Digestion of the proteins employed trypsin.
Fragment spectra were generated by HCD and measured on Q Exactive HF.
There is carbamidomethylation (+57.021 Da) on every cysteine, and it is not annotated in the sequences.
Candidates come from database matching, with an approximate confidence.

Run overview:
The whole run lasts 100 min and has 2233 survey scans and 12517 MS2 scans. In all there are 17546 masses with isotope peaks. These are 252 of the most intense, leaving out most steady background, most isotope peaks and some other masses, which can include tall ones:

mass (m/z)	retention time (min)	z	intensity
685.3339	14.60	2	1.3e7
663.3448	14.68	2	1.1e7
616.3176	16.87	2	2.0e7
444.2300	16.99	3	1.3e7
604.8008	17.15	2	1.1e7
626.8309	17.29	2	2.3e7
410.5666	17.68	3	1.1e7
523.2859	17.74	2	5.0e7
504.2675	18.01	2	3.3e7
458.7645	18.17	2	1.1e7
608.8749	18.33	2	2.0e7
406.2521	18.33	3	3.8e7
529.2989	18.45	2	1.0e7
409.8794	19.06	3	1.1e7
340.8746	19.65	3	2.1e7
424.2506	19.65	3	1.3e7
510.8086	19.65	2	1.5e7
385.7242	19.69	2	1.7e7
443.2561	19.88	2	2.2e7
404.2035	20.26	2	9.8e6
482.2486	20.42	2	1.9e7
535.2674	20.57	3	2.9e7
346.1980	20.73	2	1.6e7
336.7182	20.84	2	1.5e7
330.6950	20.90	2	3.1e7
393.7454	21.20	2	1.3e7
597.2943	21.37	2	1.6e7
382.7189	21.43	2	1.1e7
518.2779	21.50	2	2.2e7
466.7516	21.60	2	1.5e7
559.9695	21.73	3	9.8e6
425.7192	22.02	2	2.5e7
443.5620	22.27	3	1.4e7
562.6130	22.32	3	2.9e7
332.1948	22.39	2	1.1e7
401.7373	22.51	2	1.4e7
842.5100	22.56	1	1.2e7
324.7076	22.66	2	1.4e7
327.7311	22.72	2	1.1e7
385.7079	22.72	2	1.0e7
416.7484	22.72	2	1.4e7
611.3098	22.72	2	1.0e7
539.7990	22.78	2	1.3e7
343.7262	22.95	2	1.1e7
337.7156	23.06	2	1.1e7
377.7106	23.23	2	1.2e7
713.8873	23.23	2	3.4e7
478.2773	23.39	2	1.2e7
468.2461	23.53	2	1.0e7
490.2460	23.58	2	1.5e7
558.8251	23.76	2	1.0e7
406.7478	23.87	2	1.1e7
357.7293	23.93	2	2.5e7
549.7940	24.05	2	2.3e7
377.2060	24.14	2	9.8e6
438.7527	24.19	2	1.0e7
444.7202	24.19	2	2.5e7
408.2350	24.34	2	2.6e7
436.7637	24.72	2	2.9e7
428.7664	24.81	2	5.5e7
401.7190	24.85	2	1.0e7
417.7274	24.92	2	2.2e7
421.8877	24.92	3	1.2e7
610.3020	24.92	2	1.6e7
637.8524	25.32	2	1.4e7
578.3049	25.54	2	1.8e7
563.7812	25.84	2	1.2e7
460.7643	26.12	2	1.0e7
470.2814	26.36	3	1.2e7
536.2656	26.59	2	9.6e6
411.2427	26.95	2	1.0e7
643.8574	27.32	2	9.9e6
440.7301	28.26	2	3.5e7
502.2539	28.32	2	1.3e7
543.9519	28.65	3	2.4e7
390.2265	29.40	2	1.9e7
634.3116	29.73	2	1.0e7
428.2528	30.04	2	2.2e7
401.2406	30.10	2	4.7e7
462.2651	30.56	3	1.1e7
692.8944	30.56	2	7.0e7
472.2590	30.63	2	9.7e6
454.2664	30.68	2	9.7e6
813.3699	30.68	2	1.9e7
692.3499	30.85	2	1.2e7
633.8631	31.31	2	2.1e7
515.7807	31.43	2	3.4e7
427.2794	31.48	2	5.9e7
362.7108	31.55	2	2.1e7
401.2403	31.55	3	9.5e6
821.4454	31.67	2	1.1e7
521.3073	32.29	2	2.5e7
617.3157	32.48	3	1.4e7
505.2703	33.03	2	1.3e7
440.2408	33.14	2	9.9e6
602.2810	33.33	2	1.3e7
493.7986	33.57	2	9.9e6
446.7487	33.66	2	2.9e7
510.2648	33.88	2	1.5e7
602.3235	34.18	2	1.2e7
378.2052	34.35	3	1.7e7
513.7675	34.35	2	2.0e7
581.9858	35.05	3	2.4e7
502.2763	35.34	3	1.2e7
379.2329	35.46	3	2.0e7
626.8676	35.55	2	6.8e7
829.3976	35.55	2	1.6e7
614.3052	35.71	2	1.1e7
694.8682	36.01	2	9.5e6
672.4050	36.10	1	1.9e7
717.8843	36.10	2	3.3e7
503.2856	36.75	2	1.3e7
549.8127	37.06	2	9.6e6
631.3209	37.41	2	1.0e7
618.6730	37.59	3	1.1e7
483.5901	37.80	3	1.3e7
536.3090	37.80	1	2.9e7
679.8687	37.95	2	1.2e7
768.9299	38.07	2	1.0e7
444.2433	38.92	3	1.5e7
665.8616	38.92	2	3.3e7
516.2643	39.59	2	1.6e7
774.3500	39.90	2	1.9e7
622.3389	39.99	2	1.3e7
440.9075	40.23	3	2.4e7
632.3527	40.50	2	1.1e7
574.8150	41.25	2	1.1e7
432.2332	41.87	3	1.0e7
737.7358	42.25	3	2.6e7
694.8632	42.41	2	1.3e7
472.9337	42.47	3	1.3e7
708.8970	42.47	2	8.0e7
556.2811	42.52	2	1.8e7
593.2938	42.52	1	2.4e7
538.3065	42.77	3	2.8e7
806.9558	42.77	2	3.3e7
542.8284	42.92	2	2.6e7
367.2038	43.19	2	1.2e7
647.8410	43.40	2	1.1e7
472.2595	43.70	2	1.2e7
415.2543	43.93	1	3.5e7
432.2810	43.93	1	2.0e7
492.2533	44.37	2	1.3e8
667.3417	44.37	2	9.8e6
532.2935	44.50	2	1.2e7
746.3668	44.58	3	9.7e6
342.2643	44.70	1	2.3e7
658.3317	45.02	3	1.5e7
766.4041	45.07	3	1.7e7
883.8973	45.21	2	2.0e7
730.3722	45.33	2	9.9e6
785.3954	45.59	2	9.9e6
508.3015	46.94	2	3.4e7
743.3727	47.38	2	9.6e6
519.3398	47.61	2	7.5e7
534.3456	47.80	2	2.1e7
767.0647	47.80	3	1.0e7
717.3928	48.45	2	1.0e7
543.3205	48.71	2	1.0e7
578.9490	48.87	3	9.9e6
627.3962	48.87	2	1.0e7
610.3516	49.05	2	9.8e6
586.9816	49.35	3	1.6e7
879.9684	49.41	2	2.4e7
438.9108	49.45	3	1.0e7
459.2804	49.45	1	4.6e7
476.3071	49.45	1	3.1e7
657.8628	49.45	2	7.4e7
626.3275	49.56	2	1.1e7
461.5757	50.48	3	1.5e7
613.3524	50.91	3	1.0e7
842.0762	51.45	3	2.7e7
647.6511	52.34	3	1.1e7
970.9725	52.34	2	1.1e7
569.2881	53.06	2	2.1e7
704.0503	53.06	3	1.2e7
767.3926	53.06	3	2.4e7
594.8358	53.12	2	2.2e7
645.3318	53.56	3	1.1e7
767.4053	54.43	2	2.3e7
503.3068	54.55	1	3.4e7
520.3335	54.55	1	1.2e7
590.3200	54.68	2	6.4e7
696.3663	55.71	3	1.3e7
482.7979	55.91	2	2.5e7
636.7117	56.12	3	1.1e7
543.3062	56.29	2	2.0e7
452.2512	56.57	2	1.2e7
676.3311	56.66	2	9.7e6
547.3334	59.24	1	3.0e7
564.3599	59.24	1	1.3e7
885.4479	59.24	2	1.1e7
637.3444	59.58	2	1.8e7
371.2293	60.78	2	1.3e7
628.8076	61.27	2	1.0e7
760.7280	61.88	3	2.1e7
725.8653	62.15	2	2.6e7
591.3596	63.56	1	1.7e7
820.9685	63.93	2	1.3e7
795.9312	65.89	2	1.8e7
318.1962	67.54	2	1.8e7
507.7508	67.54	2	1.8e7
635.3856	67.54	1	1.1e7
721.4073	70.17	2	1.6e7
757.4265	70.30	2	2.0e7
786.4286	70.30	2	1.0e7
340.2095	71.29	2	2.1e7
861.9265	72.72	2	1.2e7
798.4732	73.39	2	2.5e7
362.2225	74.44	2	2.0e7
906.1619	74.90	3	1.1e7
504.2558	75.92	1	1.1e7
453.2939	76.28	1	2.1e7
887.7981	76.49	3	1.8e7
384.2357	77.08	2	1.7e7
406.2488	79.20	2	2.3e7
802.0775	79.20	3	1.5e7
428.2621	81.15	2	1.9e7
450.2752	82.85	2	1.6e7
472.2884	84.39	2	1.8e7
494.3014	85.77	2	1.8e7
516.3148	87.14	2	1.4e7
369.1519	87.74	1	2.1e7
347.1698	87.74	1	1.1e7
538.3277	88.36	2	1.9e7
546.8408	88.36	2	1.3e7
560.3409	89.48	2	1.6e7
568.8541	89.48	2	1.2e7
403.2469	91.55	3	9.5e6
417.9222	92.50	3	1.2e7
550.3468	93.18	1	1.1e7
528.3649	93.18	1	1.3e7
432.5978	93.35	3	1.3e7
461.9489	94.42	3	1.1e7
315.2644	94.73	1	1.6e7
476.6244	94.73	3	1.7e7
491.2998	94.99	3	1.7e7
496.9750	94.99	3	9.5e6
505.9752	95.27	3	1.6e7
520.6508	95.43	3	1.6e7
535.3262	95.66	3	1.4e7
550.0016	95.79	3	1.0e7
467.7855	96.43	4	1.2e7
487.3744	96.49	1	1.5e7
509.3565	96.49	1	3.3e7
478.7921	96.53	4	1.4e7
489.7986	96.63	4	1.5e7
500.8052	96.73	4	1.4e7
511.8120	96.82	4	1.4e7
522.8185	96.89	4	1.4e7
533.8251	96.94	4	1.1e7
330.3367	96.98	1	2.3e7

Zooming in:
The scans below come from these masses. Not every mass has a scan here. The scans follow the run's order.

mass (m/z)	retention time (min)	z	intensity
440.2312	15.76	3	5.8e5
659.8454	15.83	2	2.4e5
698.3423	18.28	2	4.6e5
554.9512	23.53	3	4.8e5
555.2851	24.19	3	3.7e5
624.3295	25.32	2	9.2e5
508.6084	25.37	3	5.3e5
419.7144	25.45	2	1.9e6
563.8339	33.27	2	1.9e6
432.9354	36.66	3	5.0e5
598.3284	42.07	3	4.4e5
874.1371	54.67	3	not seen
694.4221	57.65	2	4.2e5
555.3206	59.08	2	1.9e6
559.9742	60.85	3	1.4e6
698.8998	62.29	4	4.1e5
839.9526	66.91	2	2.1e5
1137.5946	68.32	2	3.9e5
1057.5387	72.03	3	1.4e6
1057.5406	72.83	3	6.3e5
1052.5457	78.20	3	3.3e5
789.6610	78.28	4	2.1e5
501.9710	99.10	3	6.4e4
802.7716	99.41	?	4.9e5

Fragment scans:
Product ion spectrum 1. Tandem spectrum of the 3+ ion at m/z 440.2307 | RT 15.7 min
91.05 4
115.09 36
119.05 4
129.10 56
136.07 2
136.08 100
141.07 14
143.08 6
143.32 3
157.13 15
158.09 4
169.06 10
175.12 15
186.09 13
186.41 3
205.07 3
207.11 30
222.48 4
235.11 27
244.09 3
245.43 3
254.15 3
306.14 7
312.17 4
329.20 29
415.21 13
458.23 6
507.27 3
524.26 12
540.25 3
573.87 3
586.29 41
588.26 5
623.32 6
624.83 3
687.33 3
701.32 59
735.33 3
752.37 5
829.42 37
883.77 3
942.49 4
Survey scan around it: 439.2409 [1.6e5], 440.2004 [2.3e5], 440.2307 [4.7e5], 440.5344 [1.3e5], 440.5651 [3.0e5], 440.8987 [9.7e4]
Suggested sequence: AAYAIKDGAEGPR - 99%
Assigned peaks: 175.12 is y(1) +R | 329.20 is y(3) +GP | 458.23 is y(4) +E | 586.29 is y(6) +GA | 701.32 is y(7) +D | 829.42 is y(8) +K | 415.21 is y(8)^2+ | 942.49 is y(9) +I | 507.27 is y(10)^2+ +A | 143.08 is b(2) +AA | 306.14 is b(3) +Y | 524.26 is b(11)^2+ | 158.09 is y(1)-17 | 312.17 is y(3)-17 | 115.09 is a(2) | 207.11 is AY-28 internal | 235.11 is AY internal | 244.09 is DGA internal | 136.08 is immonium Y

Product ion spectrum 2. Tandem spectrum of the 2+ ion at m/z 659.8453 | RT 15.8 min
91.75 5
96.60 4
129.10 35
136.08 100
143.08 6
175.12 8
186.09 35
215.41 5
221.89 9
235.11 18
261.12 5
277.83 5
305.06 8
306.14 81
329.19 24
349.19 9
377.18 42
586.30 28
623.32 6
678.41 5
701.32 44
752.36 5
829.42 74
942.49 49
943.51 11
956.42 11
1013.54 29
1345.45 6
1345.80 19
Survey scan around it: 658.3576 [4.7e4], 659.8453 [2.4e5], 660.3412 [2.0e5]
The same neutral mass as scan 1, at another charge and at about the same time. Shared peaks include that scan's b(2), b(3), y(1), y(3), y(6), y(7), y(8) and y(9).
Suggested sequence: AAYAIKDGAEGPR - 99%
Assigned peaks: 175.12 is y(1) +R | 329.19 is y(3) +GP | 586.30 is y(6) +GAE | 701.32 is y(7) +D | 829.42 is y(8) +K | 942.49 is y(9) +I | 1013.54 is y(10) +A | 143.08 is b(2) +AA | 306.14 is b(3) +Y | 377.18 is b(4) +A | 349.19 is a(4) | 235.11 is AY internal | 136.08 is immonium Y

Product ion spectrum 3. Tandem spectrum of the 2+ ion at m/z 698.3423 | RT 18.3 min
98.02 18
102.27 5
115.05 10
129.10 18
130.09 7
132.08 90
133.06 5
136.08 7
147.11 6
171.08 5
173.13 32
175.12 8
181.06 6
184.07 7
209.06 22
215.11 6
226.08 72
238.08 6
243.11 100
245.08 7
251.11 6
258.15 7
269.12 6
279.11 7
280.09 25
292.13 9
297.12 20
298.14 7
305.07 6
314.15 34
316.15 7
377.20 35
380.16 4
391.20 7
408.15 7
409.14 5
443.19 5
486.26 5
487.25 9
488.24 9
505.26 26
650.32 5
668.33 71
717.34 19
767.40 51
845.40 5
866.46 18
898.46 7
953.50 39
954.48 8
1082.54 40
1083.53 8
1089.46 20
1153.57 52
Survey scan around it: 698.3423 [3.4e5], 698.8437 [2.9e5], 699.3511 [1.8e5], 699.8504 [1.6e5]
Suggested sequence: NQAESVVYQTEK - 99%
Assigned peaks: 147.11 is y(1) +K | 377.20 is y(3) +TE | 505.26 is y(4) +Q | 668.33 is y(5) +Y | 767.40 is y(6) +V | 866.46 is y(7) +V | 953.50 is y(8) +S | 1082.54 is y(9) +E | 1153.57 is y(10) +A | 243.11 is b(2) +NQ | 314.15 is b(3) +A | 443.19 is b(4) +E | 129.10 is y(1)-18 | 130.09 is y(1)-17 | 258.15 is y(2)-18 | 487.25 is y(4)-18 | 488.24 is y(4)-17 | 650.32 is y(5)-18 | 226.08 is b(2)-17 | 297.12 is b(3)-17 | 215.11 is a(2) | 292.13 is YQ internal | 298.14 is ESV-18 internal | 316.15 is ESV internal | 391.20 is VYQ internal | 136.08 is immonium Y

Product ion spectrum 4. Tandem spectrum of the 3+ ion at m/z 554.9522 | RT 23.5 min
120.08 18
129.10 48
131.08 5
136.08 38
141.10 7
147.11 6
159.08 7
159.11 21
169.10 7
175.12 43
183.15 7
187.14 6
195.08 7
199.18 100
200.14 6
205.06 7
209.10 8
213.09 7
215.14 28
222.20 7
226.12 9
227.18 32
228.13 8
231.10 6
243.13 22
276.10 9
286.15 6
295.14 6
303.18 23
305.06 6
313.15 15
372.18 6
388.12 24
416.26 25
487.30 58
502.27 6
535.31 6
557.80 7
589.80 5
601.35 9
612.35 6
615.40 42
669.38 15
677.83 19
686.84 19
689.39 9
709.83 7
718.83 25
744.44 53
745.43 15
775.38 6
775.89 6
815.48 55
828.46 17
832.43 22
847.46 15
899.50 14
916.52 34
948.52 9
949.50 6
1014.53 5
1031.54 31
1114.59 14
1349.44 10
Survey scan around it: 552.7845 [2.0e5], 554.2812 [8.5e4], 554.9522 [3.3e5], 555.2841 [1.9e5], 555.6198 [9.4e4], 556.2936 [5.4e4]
Suggested sequence: ILEEM(ox)DTAEKALQR - 99%
Assigned peaks: 175.12 is y(1) +R | 303.18 is y(2) +Q | 416.26 is y(3) +L | 487.30 is y(4) +A | 615.40 is y(5) +K | 744.44 is y(6) +E | 815.48 is y(7) +A | 916.52 is y(8) +T | 1031.54 is y(9) +D | 589.80 is y(10)^2+ +M(ox) | 718.83 is y(12)^2+ +EE | 775.38 is y(13)^2+ +L | 227.18 is b(2) +IL | 286.15 is y(2)-17 | 899.50 is y(8)-17 | 1014.53 is y(9)-17 | 1114.59 is y(10)-64 | 557.80 is y(10)-64^2+ | 686.84 is y(12)-64^2+ | 709.83 is y(12)-18^2+ | 199.18 is a(2) | 200.14 is KA internal | 215.14 is LE-28 internal | 243.13 is LE internal | 372.18 is LEE internal

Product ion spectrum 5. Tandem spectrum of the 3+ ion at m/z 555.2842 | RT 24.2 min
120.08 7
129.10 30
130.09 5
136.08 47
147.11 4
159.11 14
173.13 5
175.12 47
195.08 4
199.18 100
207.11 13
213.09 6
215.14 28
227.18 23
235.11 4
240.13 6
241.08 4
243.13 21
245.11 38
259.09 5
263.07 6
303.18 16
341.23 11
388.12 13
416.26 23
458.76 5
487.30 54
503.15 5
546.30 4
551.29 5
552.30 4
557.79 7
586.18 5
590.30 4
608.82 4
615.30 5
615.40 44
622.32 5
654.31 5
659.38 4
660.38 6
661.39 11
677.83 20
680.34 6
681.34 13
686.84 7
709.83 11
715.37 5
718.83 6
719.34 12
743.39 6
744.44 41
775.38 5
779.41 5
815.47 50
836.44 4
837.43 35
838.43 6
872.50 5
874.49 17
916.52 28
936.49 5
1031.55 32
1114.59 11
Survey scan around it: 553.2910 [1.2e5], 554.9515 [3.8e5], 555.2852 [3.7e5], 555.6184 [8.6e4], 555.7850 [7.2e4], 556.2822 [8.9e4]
Suggested sequence: ILEEM(ox)DTAEKALQR at M+1 - 99%
Assigned peaks: 175.12 is y(1) +R | 303.18 is y(2) +Q | 416.26 is y(3) +L | 487.30 is y(4) +A | 615.40 is y(5) +K | 744.44 is y(6) +E | 815.47 is y(7) +A | 916.52 is y(8) +T | 458.76 is y(8)^2+ | 1031.55 is y(9) +D | 654.31 is y(11)^2+ +EM(ox) | 718.83 is y(12)^2+ +E | 775.38 is y(13)^2+ +L | 227.18 is b(2) +IL | 1114.59 is y(10)-64 | 622.32 is y(11)-64^2+ | 686.84 is y(12)-64^2+ | 709.83 is y(12)-18^2+ | 199.18 is a(2) | 215.14 is LE-28 internal | 241.08 is EE-18 internal | 243.13 is LE internal | 259.09 is EE internal | 263.07 is M(ox)D internal

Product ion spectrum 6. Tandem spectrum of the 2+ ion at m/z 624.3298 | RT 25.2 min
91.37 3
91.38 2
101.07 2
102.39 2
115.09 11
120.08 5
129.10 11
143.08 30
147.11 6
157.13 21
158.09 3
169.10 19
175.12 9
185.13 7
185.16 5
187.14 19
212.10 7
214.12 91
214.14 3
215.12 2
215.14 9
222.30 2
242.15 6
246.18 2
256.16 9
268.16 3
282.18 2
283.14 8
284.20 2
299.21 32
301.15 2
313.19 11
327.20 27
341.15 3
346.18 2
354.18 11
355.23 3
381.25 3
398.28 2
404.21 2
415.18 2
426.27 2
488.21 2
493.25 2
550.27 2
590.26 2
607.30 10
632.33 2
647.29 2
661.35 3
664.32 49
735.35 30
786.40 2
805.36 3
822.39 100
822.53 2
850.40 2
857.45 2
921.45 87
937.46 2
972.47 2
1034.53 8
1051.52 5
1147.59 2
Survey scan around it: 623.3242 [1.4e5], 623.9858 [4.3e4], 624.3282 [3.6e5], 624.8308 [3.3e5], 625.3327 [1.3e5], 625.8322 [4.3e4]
Suggested sequence: AAAIVSAGGGFGGGR - 99%
Assigned peaks: 175.12 is y(1) +R | 346.18 is y(4) +GGG | 493.25 is y(5) +F | 550.27 is y(6) +G | 607.30 is y(7) +G | 664.32 is y(8) +G | 735.35 is y(9) +A | 822.39 is y(10) +S | 921.45 is y(11) +V | 143.08 is b(2) +AA | 214.12 is b(3) +A | 327.20 is b(4) +I | 158.09 is y(1)-17 | 647.29 is y(8)-17 | 805.36 is y(10)-17 | 115.09 is a(2) | 299.21 is a(4) | 157.13 is AI-28 internal | 185.13 is AI internal | 256.16 is AAI internal | 284.20 is AIV internal | 355.23 is AAIV internal | 120.08 is immonium F

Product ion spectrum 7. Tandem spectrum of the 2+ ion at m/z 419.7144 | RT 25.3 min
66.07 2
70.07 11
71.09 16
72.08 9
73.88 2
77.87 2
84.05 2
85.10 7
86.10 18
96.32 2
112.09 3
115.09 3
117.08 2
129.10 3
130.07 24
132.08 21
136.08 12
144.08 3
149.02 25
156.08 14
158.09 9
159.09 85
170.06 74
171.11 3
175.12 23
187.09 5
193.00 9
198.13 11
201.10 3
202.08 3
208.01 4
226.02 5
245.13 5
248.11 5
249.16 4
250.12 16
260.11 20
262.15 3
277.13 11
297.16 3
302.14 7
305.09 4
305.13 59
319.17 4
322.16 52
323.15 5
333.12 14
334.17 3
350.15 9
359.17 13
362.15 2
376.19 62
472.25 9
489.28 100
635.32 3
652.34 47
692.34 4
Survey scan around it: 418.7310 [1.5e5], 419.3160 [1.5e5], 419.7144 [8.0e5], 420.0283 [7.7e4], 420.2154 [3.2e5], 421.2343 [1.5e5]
Suggested sequence: WYLGGSR - 99%
Assigned peaks: 175.12 is y(1) +R | 262.15 is y(2) +S | 319.17 is y(3) +G | 376.19 is y(4) +G | 489.28 is y(5) +L | 652.34 is y(6) +Y | 350.15 is b(2) +WY | 158.09 is y(1)-17 | 245.13 is y(2)-17 | 302.14 is y(3)-17 | 359.17 is y(4)-17 | 472.25 is y(5)-17 | 635.32 is y(6)-17 | 322.16 is a(2) | 171.11 is LG internal | 202.08 is GGS internal | 86.10 is immonium L/I | 112.09 is immonium R-17 | 136.08 is immonium Y | 159.09 is immonium W

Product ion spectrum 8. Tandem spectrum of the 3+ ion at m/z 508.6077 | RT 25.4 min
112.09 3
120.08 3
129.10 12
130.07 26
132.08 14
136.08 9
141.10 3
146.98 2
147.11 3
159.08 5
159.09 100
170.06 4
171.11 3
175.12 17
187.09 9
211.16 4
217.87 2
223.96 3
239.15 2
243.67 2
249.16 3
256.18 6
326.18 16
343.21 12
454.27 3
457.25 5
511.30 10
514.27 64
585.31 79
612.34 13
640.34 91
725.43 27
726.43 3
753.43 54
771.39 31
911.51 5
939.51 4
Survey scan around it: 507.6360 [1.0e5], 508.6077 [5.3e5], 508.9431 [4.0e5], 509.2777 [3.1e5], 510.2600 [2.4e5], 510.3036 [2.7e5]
Suggested sequence: RIPSGELWAGNPAR - 99%
Assigned peaks: 175.12 is y(1) +R | 343.21 is y(3) +PA | 457.25 is y(4) +N | 514.27 is y(5) +G | 585.31 is y(6) +A | 771.39 is y(7) +W | 454.27 is b(4) | 511.30 is b(5) +G | 640.34 is b(6) +E | 753.43 is b(7) +L | 939.51 is b(8) +W | 326.18 is y(3)-17 | 612.34 is a(6) | 725.43 is a(7) | 911.51 is a(8) | 112.09 is immonium R-17 | 159.09 is immonium W

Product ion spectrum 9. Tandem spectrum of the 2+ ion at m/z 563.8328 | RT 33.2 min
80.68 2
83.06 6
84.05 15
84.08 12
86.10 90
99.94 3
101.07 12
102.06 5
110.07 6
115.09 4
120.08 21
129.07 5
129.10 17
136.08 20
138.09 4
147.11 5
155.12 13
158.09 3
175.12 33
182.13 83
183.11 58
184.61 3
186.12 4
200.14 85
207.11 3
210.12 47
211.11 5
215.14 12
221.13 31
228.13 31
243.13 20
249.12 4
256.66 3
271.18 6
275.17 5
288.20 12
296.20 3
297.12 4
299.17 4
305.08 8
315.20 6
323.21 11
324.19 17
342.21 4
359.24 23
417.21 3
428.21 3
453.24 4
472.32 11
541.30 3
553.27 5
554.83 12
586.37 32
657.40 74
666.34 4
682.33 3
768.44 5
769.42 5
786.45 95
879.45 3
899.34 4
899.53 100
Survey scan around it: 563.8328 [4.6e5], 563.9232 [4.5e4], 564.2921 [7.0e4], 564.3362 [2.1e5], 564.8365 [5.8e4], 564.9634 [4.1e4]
Suggested sequence: QVIEANLALR - 99%
Assigned peaks: 175.12 is y(1) +R | 288.20 is y(2) +L | 359.24 is y(3) +A | 472.32 is y(4) +L | 586.37 is y(5) +N | 657.40 is y(6) +A | 786.45 is y(7) +E | 899.53 is y(8) +I | 228.13 is b(2) +QV | 541.30 is b(5) +IEA | 158.09 is y(1)-17 | 271.18 is y(2)-17 | 342.21 is y(3)-17 | 769.42 is y(7)-17 | 210.12 is b(2)-18 | 211.11 is b(2)-17 | 323.21 is b(3)-18 | 324.19 is b(3)-17 | 453.24 is b(4)-17 | 101.07 is a(1) | 200.14 is a(2) | 554.83 is parent-18^2+ | 215.14 is IE-28 internal | 243.13 is IE internal | 299.17 is ANL internal | 428.21 is IEAN internal | 84.05 is immonium E-18 | 86.10 is immonium L/I | 102.06 is immonium E

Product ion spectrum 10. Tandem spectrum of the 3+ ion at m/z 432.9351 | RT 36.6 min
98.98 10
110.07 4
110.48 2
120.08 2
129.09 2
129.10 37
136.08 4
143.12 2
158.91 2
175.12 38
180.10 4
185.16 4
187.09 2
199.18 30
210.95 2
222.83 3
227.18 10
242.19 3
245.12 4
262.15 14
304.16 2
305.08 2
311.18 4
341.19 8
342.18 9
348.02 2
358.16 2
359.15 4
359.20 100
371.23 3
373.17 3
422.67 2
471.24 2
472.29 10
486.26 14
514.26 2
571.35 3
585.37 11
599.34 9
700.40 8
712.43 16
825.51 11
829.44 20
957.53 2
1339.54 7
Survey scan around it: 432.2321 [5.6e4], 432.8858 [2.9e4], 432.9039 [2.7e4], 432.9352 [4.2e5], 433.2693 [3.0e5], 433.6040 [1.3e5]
Suggested sequence: LLLKEDLLPSR - 99%
Assigned peaks: 175.12 is y(1) +R | 262.15 is y(2) +S | 359.20 is y(3) +P | 180.10 is y(3)^2+ | 472.29 is y(4) +L | 585.37 is y(5) +L | 700.40 is y(6) +D | 829.44 is y(7) +E | 957.53 is y(8) +K | 227.18 is b(2) +LL | 712.43 is b(6) | 825.51 is b(7) +L | 245.12 is y(2)-17 | 341.19 is y(3)-18 | 342.18 is y(3)-17 | 199.18 is a(2) | 242.19 is LK internal | 358.16 is EDL internal | 371.23 is LKE internal | 373.17 is KED internal | 471.24 is EDLL internal | 486.26 is LKED internal

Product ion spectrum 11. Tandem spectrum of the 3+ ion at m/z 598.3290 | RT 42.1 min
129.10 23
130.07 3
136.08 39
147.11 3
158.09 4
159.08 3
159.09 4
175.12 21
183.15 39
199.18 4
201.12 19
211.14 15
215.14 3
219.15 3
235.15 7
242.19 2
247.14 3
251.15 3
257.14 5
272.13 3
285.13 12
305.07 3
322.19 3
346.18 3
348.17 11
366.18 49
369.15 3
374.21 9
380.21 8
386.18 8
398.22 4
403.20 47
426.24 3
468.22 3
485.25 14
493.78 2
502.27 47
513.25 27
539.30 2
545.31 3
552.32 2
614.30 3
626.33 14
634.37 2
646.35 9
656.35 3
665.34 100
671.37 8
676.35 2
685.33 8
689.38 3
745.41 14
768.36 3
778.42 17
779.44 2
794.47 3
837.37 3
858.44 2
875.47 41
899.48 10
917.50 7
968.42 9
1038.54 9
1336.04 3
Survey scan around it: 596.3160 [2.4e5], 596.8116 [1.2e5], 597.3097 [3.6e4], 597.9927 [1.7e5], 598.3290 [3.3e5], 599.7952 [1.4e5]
Suggested sequence: DIHFLKYPIYVGGNR at M+1 - 99%
Assigned peaks: 175.12 is y(1) +R | 346.18 is y(3) +GN | 403.20 is y(4) +G | 502.27 is y(5) +V | 665.34 is y(6) +Y | 778.42 is y(7) +I | 875.47 is y(8) +P | 1038.54 is y(9) +Y | 366.18 is b(3) +DIH | 513.25 is b(4) +F | 626.33 is b(5) +L | 158.09 is y(1)-17 | 272.13 is y(2)-17 | 386.18 is y(4)-17 | 485.25 is y(5)-17 | 858.44 is y(8)-17 | 348.17 is b(3)-18 | 899.48 is b(7)-18 | 201.12 is a(2) | 183.15 is PI-28 internal | 211.14 is PI internal | 242.19 is LK internal | 251.15 is IH internal | 257.14 is HF-28 internal | 285.13 is HF internal | 374.21 is YPI internal | 398.22 is IHF internal | 552.32 is FLKY internal | 136.08 is immonium Y

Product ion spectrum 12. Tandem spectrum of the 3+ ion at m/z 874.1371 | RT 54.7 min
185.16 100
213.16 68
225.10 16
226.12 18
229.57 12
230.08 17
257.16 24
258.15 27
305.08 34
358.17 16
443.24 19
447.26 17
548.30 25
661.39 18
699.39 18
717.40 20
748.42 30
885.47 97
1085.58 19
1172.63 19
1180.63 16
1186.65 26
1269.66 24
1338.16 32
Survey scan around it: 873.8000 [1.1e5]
Suggested sequence: VINDKFGIVEGLM(ox)TTVHSITATQK at M+2 - 90%
Assigned peaks: 447.26 is y(4) | 548.30 is y(5) +T | 661.39 is y(6) +I | 748.42 is y(7) +S | 885.47 is y(8) +H | 443.24 is y(8)^2+ | 1085.58 is y(10) +TV | 1186.65 is y(11) +T | 213.16 is b(2) +VI | 717.40 is b(6) | 1172.63 is b(11) | 257.16 is y(2)-18 | 258.15 is y(2)-17 | 699.39 is b(6)-18 | 185.16 is a(2) | 225.10 is HS internal | 230.08 is ND internal | 358.17 is NDK internal

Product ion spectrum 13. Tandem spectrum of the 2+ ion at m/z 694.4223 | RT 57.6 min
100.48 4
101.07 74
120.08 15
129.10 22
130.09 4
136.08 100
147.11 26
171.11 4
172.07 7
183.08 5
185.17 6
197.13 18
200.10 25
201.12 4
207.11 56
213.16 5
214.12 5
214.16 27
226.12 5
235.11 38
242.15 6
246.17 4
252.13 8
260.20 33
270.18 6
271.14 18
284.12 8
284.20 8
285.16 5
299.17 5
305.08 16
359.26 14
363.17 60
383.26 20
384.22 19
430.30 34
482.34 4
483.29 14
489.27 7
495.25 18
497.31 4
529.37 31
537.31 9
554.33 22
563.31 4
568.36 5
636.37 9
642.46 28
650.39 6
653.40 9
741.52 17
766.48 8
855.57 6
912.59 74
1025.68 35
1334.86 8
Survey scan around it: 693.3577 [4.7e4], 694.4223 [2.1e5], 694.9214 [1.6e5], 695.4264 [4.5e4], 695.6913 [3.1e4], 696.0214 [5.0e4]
Suggested sequence: YAQIGNVIVAVIK - 99%
Assigned peaks: 147.11 is y(1) +K | 260.20 is y(2) +I | 359.26 is y(3) +V | 430.30 is y(4) +A | 529.37 is y(5) +V | 642.46 is y(6) +I | 741.52 is y(7) +V | 855.57 is y(8) +N | 912.59 is y(9) +G | 1025.68 is y(10) +I | 235.11 is b(2) +YA | 363.17 is b(3) +Q | 129.10 is y(1)-18 | 130.09 is y(1)-17 | 207.11 is a(2) | 171.11 is IG internal | 172.07 is GN internal | 185.17 is VI-28 internal | 200.10 is AQ internal | 213.16 is VI internal | 214.12 is NV internal | 214.16 is QI-28 internal | 242.15 is QI internal | 270.18 is VAV internal | 271.14 is GNV internal | 284.20 is IVA internal | 285.16 is IGN internal | 299.17 is QIG internal | 383.26 is VIVA internal | 384.22 is IGNV internal | 101.07 is immonium Q | 136.08 is immonium Y

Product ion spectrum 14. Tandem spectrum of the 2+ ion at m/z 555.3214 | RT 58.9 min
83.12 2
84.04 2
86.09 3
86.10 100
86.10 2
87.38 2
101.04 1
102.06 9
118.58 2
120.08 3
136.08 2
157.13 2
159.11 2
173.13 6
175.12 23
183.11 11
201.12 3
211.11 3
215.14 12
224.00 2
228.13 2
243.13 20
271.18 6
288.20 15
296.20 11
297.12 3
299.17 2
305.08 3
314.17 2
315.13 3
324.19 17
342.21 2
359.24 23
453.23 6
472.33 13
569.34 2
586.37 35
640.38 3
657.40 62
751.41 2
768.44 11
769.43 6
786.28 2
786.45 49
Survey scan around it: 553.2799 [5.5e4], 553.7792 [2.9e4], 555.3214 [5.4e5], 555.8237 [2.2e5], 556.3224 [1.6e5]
Against scan 9, the neutral mass is about 17.02 Da lighter. Shared peaks include scan 9's y(1), y(2), y(3), y(4), y(5), y(6) and y(7). Moved by the same mass: scan 9's b(2) to 211.11.
Suggested sequence: (pyro)-QVIEANLALR - 99%
Assigned peaks: 175.12 is y(1) +R | 288.20 is y(2) +L | 359.24 is y(3) +A | 472.33 is y(4) +L | 586.37 is y(5) +N | 657.40 is y(6) +A | 786.45 is y(7) +E | 211.11 is b(2) +(pyro)-QV | 324.19 is b(3) +I | 453.23 is b(4) +E | 271.18 is y(2)-17 | 342.21 is y(3)-17 | 569.34 is y(5)-17 | 640.38 is y(6)-17 | 768.44 is y(7)-18 | 769.43 is y(7)-17 | 84.04 is a(1) | 183.11 is a(2) | 296.20 is a(3) | 215.14 is IE-28 internal | 228.13 is NL internal | 243.13 is IE internal | 297.12 is EAN-18 internal | 299.17 is ANL internal | 314.17 is IEA internal | 315.13 is EAN internal | 86.10 is immonium L/I | 102.06 is immonium E

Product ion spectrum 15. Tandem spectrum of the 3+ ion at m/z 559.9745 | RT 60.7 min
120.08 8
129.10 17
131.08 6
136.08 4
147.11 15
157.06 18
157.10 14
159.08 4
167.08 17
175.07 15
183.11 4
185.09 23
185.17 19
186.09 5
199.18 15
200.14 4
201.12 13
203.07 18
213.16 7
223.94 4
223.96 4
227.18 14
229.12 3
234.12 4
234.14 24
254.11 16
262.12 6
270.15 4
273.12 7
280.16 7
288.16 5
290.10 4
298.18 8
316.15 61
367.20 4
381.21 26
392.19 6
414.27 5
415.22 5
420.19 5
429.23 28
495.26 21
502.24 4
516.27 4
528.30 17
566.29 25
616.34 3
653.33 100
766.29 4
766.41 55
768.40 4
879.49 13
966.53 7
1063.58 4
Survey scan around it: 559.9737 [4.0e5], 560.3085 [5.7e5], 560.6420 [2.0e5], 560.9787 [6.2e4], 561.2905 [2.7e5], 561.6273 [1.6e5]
Suggested sequence: SDIIVSPSILSANFSK - 99%
Assigned peaks: 147.11 is y(1) +K | 234.14 is y(2) +S | 381.21 is y(3) +F | 495.26 is y(4) +N | 566.29 is y(5) +A | 653.33 is y(6) +S | 766.41 is y(7) +L | 879.49 is y(8) +I | 966.53 is y(9) +S | 1063.58 is y(10) +P | 203.07 is b(2) +SD | 316.15 is b(3) +I | 429.23 is b(4) +I | 528.30 is b(5) +V | 129.10 is y(1)-18 | 616.34 is y(12)-18^2+ | 175.07 is a(2) | 131.08 is SA-28 internal | 157.10 is SP-28 internal | 159.08 is SA internal | 167.08 is SP-18 internal | 183.11 is SI-18 internal | 185.09 is SP internal | 185.17 is IV-28 internal | 186.09 is AN internal | 199.18 is II-28 internal | 201.12 is SI internal | 213.16 is IV internal | 227.18 is II internal | 229.12 is DI internal | 234.12 is NF-28 internal | 262.12 is NF internal | 273.12 is SAN internal | 280.16 is PSI-18 internal | 298.18 is PSI internal | 420.19 is SANF internal | 120.08 is immonium F

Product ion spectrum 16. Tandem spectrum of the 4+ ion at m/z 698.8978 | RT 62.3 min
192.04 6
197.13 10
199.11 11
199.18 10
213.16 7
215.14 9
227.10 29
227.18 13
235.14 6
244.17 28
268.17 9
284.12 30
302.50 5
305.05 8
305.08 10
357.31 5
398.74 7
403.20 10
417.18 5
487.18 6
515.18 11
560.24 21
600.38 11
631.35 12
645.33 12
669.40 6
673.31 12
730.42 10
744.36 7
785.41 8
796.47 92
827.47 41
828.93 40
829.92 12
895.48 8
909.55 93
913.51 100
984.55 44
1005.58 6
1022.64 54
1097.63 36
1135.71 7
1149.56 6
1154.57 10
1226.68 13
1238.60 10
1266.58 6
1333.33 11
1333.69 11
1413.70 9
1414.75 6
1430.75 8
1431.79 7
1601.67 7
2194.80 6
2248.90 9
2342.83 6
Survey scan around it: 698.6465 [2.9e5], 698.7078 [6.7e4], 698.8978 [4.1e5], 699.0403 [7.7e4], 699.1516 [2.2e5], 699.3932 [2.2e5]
Suggested sequence: KGGLNVGAVLILPEGFELAPTDRISPK at M+1 - 90%
Assigned peaks: 244.17 is y(2) +PK | 600.38 is y(5) +RIS | 913.51 is y(8) +PTD | 984.55 is y(9) +A | 1097.63 is y(10) +L | 1226.68 is y(11) +E | 828.93 is y(15)^2+ | 796.47 is b(9) | 398.74 is b(9)^2+ | 909.55 is b(10) +L | 1022.64 is b(11) +I | 1135.71 is b(12) +L | 199.11 is PT internal | 199.18 is LI-28 internal | 213.16 is VL internal | 227.10 is PE internal | 227.18 is LI internal | 284.12 is PEG internal | 560.24 is PEGFE internal

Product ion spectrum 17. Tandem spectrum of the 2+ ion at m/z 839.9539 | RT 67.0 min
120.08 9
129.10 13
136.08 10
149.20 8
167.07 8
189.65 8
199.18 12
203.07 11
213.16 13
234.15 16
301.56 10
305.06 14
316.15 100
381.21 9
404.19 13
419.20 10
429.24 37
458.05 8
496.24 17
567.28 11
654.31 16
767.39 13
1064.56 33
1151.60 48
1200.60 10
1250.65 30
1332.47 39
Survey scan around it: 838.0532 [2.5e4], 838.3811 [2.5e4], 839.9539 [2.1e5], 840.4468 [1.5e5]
Relative to scan 15, this peptide measures about 0.99 Da heavier. Shared peaks include that scan's b(2), b(3), b(4), y(2) and y(3). Moved by the same mass: that scan's y(4) to 496.24, y(5) to 567.28, y(6) to 654.31, y(7) to 767.39, y(10) to 1064.56.
Suggested sequence: SDIIVSPSILSAN(deam)FSK - 99%
Assigned peaks: 234.15 is y(2) +SK | 381.21 is y(3) +F | 496.24 is y(4) +N(deam) | 567.28 is y(5) +A | 654.31 is y(6) +S | 767.39 is y(7) +L | 1064.56 is y(10) +PSI | 1151.60 is y(11) +S | 1250.65 is y(12) +V | 203.07 is b(2) +SD | 316.15 is b(3) +I | 429.24 is b(4) +I | 129.10 is y(1)-18 | 213.16 is IV internal | 120.08 is immonium F

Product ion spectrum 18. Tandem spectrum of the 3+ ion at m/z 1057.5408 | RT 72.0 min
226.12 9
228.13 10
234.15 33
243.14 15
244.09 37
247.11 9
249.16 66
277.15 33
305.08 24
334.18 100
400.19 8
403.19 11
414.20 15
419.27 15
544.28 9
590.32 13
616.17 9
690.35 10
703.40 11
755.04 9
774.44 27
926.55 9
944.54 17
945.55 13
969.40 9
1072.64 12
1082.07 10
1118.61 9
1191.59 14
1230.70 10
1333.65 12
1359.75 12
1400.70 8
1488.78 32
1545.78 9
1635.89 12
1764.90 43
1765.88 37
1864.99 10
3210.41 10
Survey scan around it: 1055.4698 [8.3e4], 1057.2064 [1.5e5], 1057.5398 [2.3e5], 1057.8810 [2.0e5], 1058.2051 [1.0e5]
Suggested sequence: IYGLNEVM(ox)AGELVEFEEGTKGIALNLESK at M+1 - 98%
Assigned peaks: 234.15 is y(2) +SK | 590.32 is y(5) +NLE | 703.40 is y(6) +L | 774.44 is y(7) +A | 944.54 is y(9) +GI | 1072.64 is y(10) +K | 1230.70 is y(12) +GT | 1359.75 is y(13) +E | 1488.78 is y(14) +E | 1764.90 is y(16) +EF | 1082.07 is y(20)^2+ | 277.15 is b(2) +IY | 334.18 is b(3) +G | 690.35 is b(6) +LNE | 544.28 is b(5)-17 | 249.16 is a(2) | 228.13 is LN internal | 243.14 is EL internal | 244.09 is NE internal | 247.11 is VM(ox) internal | 414.20 is GLNE internal

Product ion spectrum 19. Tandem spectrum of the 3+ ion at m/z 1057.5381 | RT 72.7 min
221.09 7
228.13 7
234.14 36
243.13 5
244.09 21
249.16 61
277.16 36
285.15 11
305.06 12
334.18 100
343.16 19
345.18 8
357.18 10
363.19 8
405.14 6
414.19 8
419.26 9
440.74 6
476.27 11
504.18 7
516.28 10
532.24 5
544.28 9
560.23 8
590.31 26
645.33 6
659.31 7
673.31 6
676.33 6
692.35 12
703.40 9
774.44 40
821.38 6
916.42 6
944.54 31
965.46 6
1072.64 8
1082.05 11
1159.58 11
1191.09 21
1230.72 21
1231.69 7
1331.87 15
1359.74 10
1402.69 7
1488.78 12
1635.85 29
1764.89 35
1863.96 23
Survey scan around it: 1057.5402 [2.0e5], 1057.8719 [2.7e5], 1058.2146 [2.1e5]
Suggested sequence: IYGLNEVM(ox)AGELVEFEEGTKGIALNLESK at M+1 - 80%; else IYGLN(deam)EVM(ox)AGELVEFEEGTKGIALNLESK - 15%
Assigned peaks, taking the likeliest candidate: 234.14 is y(2) +SK | 363.19 is y(3) +E | 476.27 is y(4) +L | 590.31 is y(5) +N | 703.40 is y(6) +L | 774.44 is y(7) +A | 944.54 is y(9) +GI | 1072.64 is y(10) +K | 1230.72 is y(12) +GT | 1359.74 is y(13) +E | 1488.78 is y(14) +E | 1635.85 is y(15) +F | 1764.89 is y(16) +E | 1863.96 is y(17) +V | 1082.05 is y(20)^2+ +GEL | 1191.09 is y(22)^2+ +M(ox)A | 277.16 is b(2) +IY | 334.18 is b(3) +G | 345.18 is y(3)-18 | 544.28 is b(5)-17 | 673.31 is b(6)-17 | 249.16 is a(2) | 221.09 is YG internal | 228.13 is LN internal | 243.13 is EL internal | 244.09 is NE internal | 285.15 is GLN internal | 343.16 is NEV internal | 357.18 is LNE internal | 405.14 is M(ox)AGE internal | 414.19 is GLNE internal

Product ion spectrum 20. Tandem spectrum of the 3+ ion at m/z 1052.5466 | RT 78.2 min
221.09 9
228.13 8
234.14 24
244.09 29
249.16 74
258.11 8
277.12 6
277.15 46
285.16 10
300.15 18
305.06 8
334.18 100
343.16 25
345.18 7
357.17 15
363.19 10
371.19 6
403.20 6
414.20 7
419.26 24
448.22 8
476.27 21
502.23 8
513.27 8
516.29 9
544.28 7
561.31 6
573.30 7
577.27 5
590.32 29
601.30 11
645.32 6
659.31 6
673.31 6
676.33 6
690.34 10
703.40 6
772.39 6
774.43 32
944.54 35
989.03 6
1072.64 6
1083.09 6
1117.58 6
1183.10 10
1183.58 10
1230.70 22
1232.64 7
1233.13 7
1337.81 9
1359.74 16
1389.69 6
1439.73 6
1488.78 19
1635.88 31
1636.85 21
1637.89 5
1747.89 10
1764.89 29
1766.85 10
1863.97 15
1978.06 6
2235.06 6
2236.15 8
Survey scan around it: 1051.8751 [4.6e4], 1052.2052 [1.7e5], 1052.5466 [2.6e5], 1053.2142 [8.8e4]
Suggested sequence: IYGLNEVMAGELVEFEEGTKGIALNLESK at M+2 - 99%
Assigned peaks: 234.14 is y(2) +SK | 363.19 is y(3) +E | 476.27 is y(4) +L | 590.32 is y(5) +N | 703.40 is y(6) +L | 774.43 is y(7) +A | 944.54 is y(9) +GI | 1072.64 is y(10) +K | 1230.70 is y(12) +GT | 1359.74 is y(13) +E | 1488.78 is y(14) +E | 1635.88 is y(15) +F | 1764.89 is y(16) +E | 1863.97 is y(17) +V | 989.03 is y(18)^2+ +L | 1117.58 is y(21)^2+ +AGE | 1183.10 is y(22)^2+ +M | 1232.64 is y(23)^2+ +V | 277.15 is b(2) +IY | 334.18 is b(3) +G | 561.31 is b(5) +LN | 690.34 is b(6) +E | 1389.69 is b(13) | 345.18 is y(3)-18 | 1747.89 is y(16)-17 | 544.28 is b(5)-17 | 673.31 is b(6)-17 | 772.39 is b(7)-17 | 249.16 is a(2) | 221.09 is YG internal | 228.13 is LN internal | 244.09 is NE internal | 258.11 is AGE internal | 285.16 is GLN internal | 300.15 is GEL internal | 343.16 is NEV internal | 357.17 is LNE internal | 371.19 is AGEL internal | 414.20 is GLNE internal | 448.22 is YGLN internal

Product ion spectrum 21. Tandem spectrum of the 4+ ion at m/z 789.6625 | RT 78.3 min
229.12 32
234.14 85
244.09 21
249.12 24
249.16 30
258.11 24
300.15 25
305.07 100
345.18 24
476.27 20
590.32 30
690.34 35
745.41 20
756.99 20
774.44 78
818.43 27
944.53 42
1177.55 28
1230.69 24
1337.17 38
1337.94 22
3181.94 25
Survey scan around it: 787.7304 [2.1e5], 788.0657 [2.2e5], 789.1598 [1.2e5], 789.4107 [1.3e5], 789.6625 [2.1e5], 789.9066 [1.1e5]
Suggested sequence: IYGLNEVMAGELVEFEEGTKGIALNLESK at M+2 - 90%
Assigned peaks: 234.14 is y(2) +SK | 476.27 is y(4) +LE | 590.32 is y(5) +N | 774.44 is y(7) +AL | 944.53 is y(9) +GI | 1230.69 is y(12) +GTK | 818.43 is y(15)^2+ +FEE | 690.34 is b(6) | 1177.55 is b(11) | 345.18 is y(3)-18 | 249.16 is a(2) | 229.12 is EV internal | 244.09 is NE internal | 258.11 is AGE internal | 300.15 is GEL internal

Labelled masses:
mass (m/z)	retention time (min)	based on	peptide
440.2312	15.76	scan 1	AAYAIKDGAEGPR
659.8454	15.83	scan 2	AAYAIKDGAEGPR
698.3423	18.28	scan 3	NQAESVVYQTEK
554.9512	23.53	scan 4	ILEEM(ox)DTAEKALQR
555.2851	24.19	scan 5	ILEEM(ox)DTAEKALQR at M+1
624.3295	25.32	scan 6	AAAIVSAGGGFGGGR
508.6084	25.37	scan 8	RIPSGELWAGNPAR
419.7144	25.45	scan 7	WYLGGSR
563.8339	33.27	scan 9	QVIEANLALR
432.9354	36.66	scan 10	LLLKEDLLPSR
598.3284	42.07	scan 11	DIHFLKYPIYVGGNR at M+1
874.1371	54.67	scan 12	VINDKFGIVEGLM(ox)TTVHSITATQK at M+2
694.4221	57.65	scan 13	YAQIGNVIVAVIK
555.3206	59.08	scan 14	(pyro)-QVIEANLALR
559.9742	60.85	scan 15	SDIIVSPSILSANFSK
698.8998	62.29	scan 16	KGGLNVGAVLILPEGFELAPTDRISPK at M+1
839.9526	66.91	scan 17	SDIIVSPSILSAN(deam)FSK
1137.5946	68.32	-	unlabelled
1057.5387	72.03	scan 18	IYGLNEVM(ox)AGELVEFEEGTKGIALNLESK at M+1
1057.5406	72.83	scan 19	IYGLNEVM(ox)AGELVEFEEGTKGIALNLESK at M+1 (uncertain)
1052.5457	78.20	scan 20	IYGLNEVMAGELVEFEEGTKGIALNLESK at M+2
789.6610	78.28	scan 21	IYGLNEVMAGELVEFEEGTKGIALNLESK at M+2
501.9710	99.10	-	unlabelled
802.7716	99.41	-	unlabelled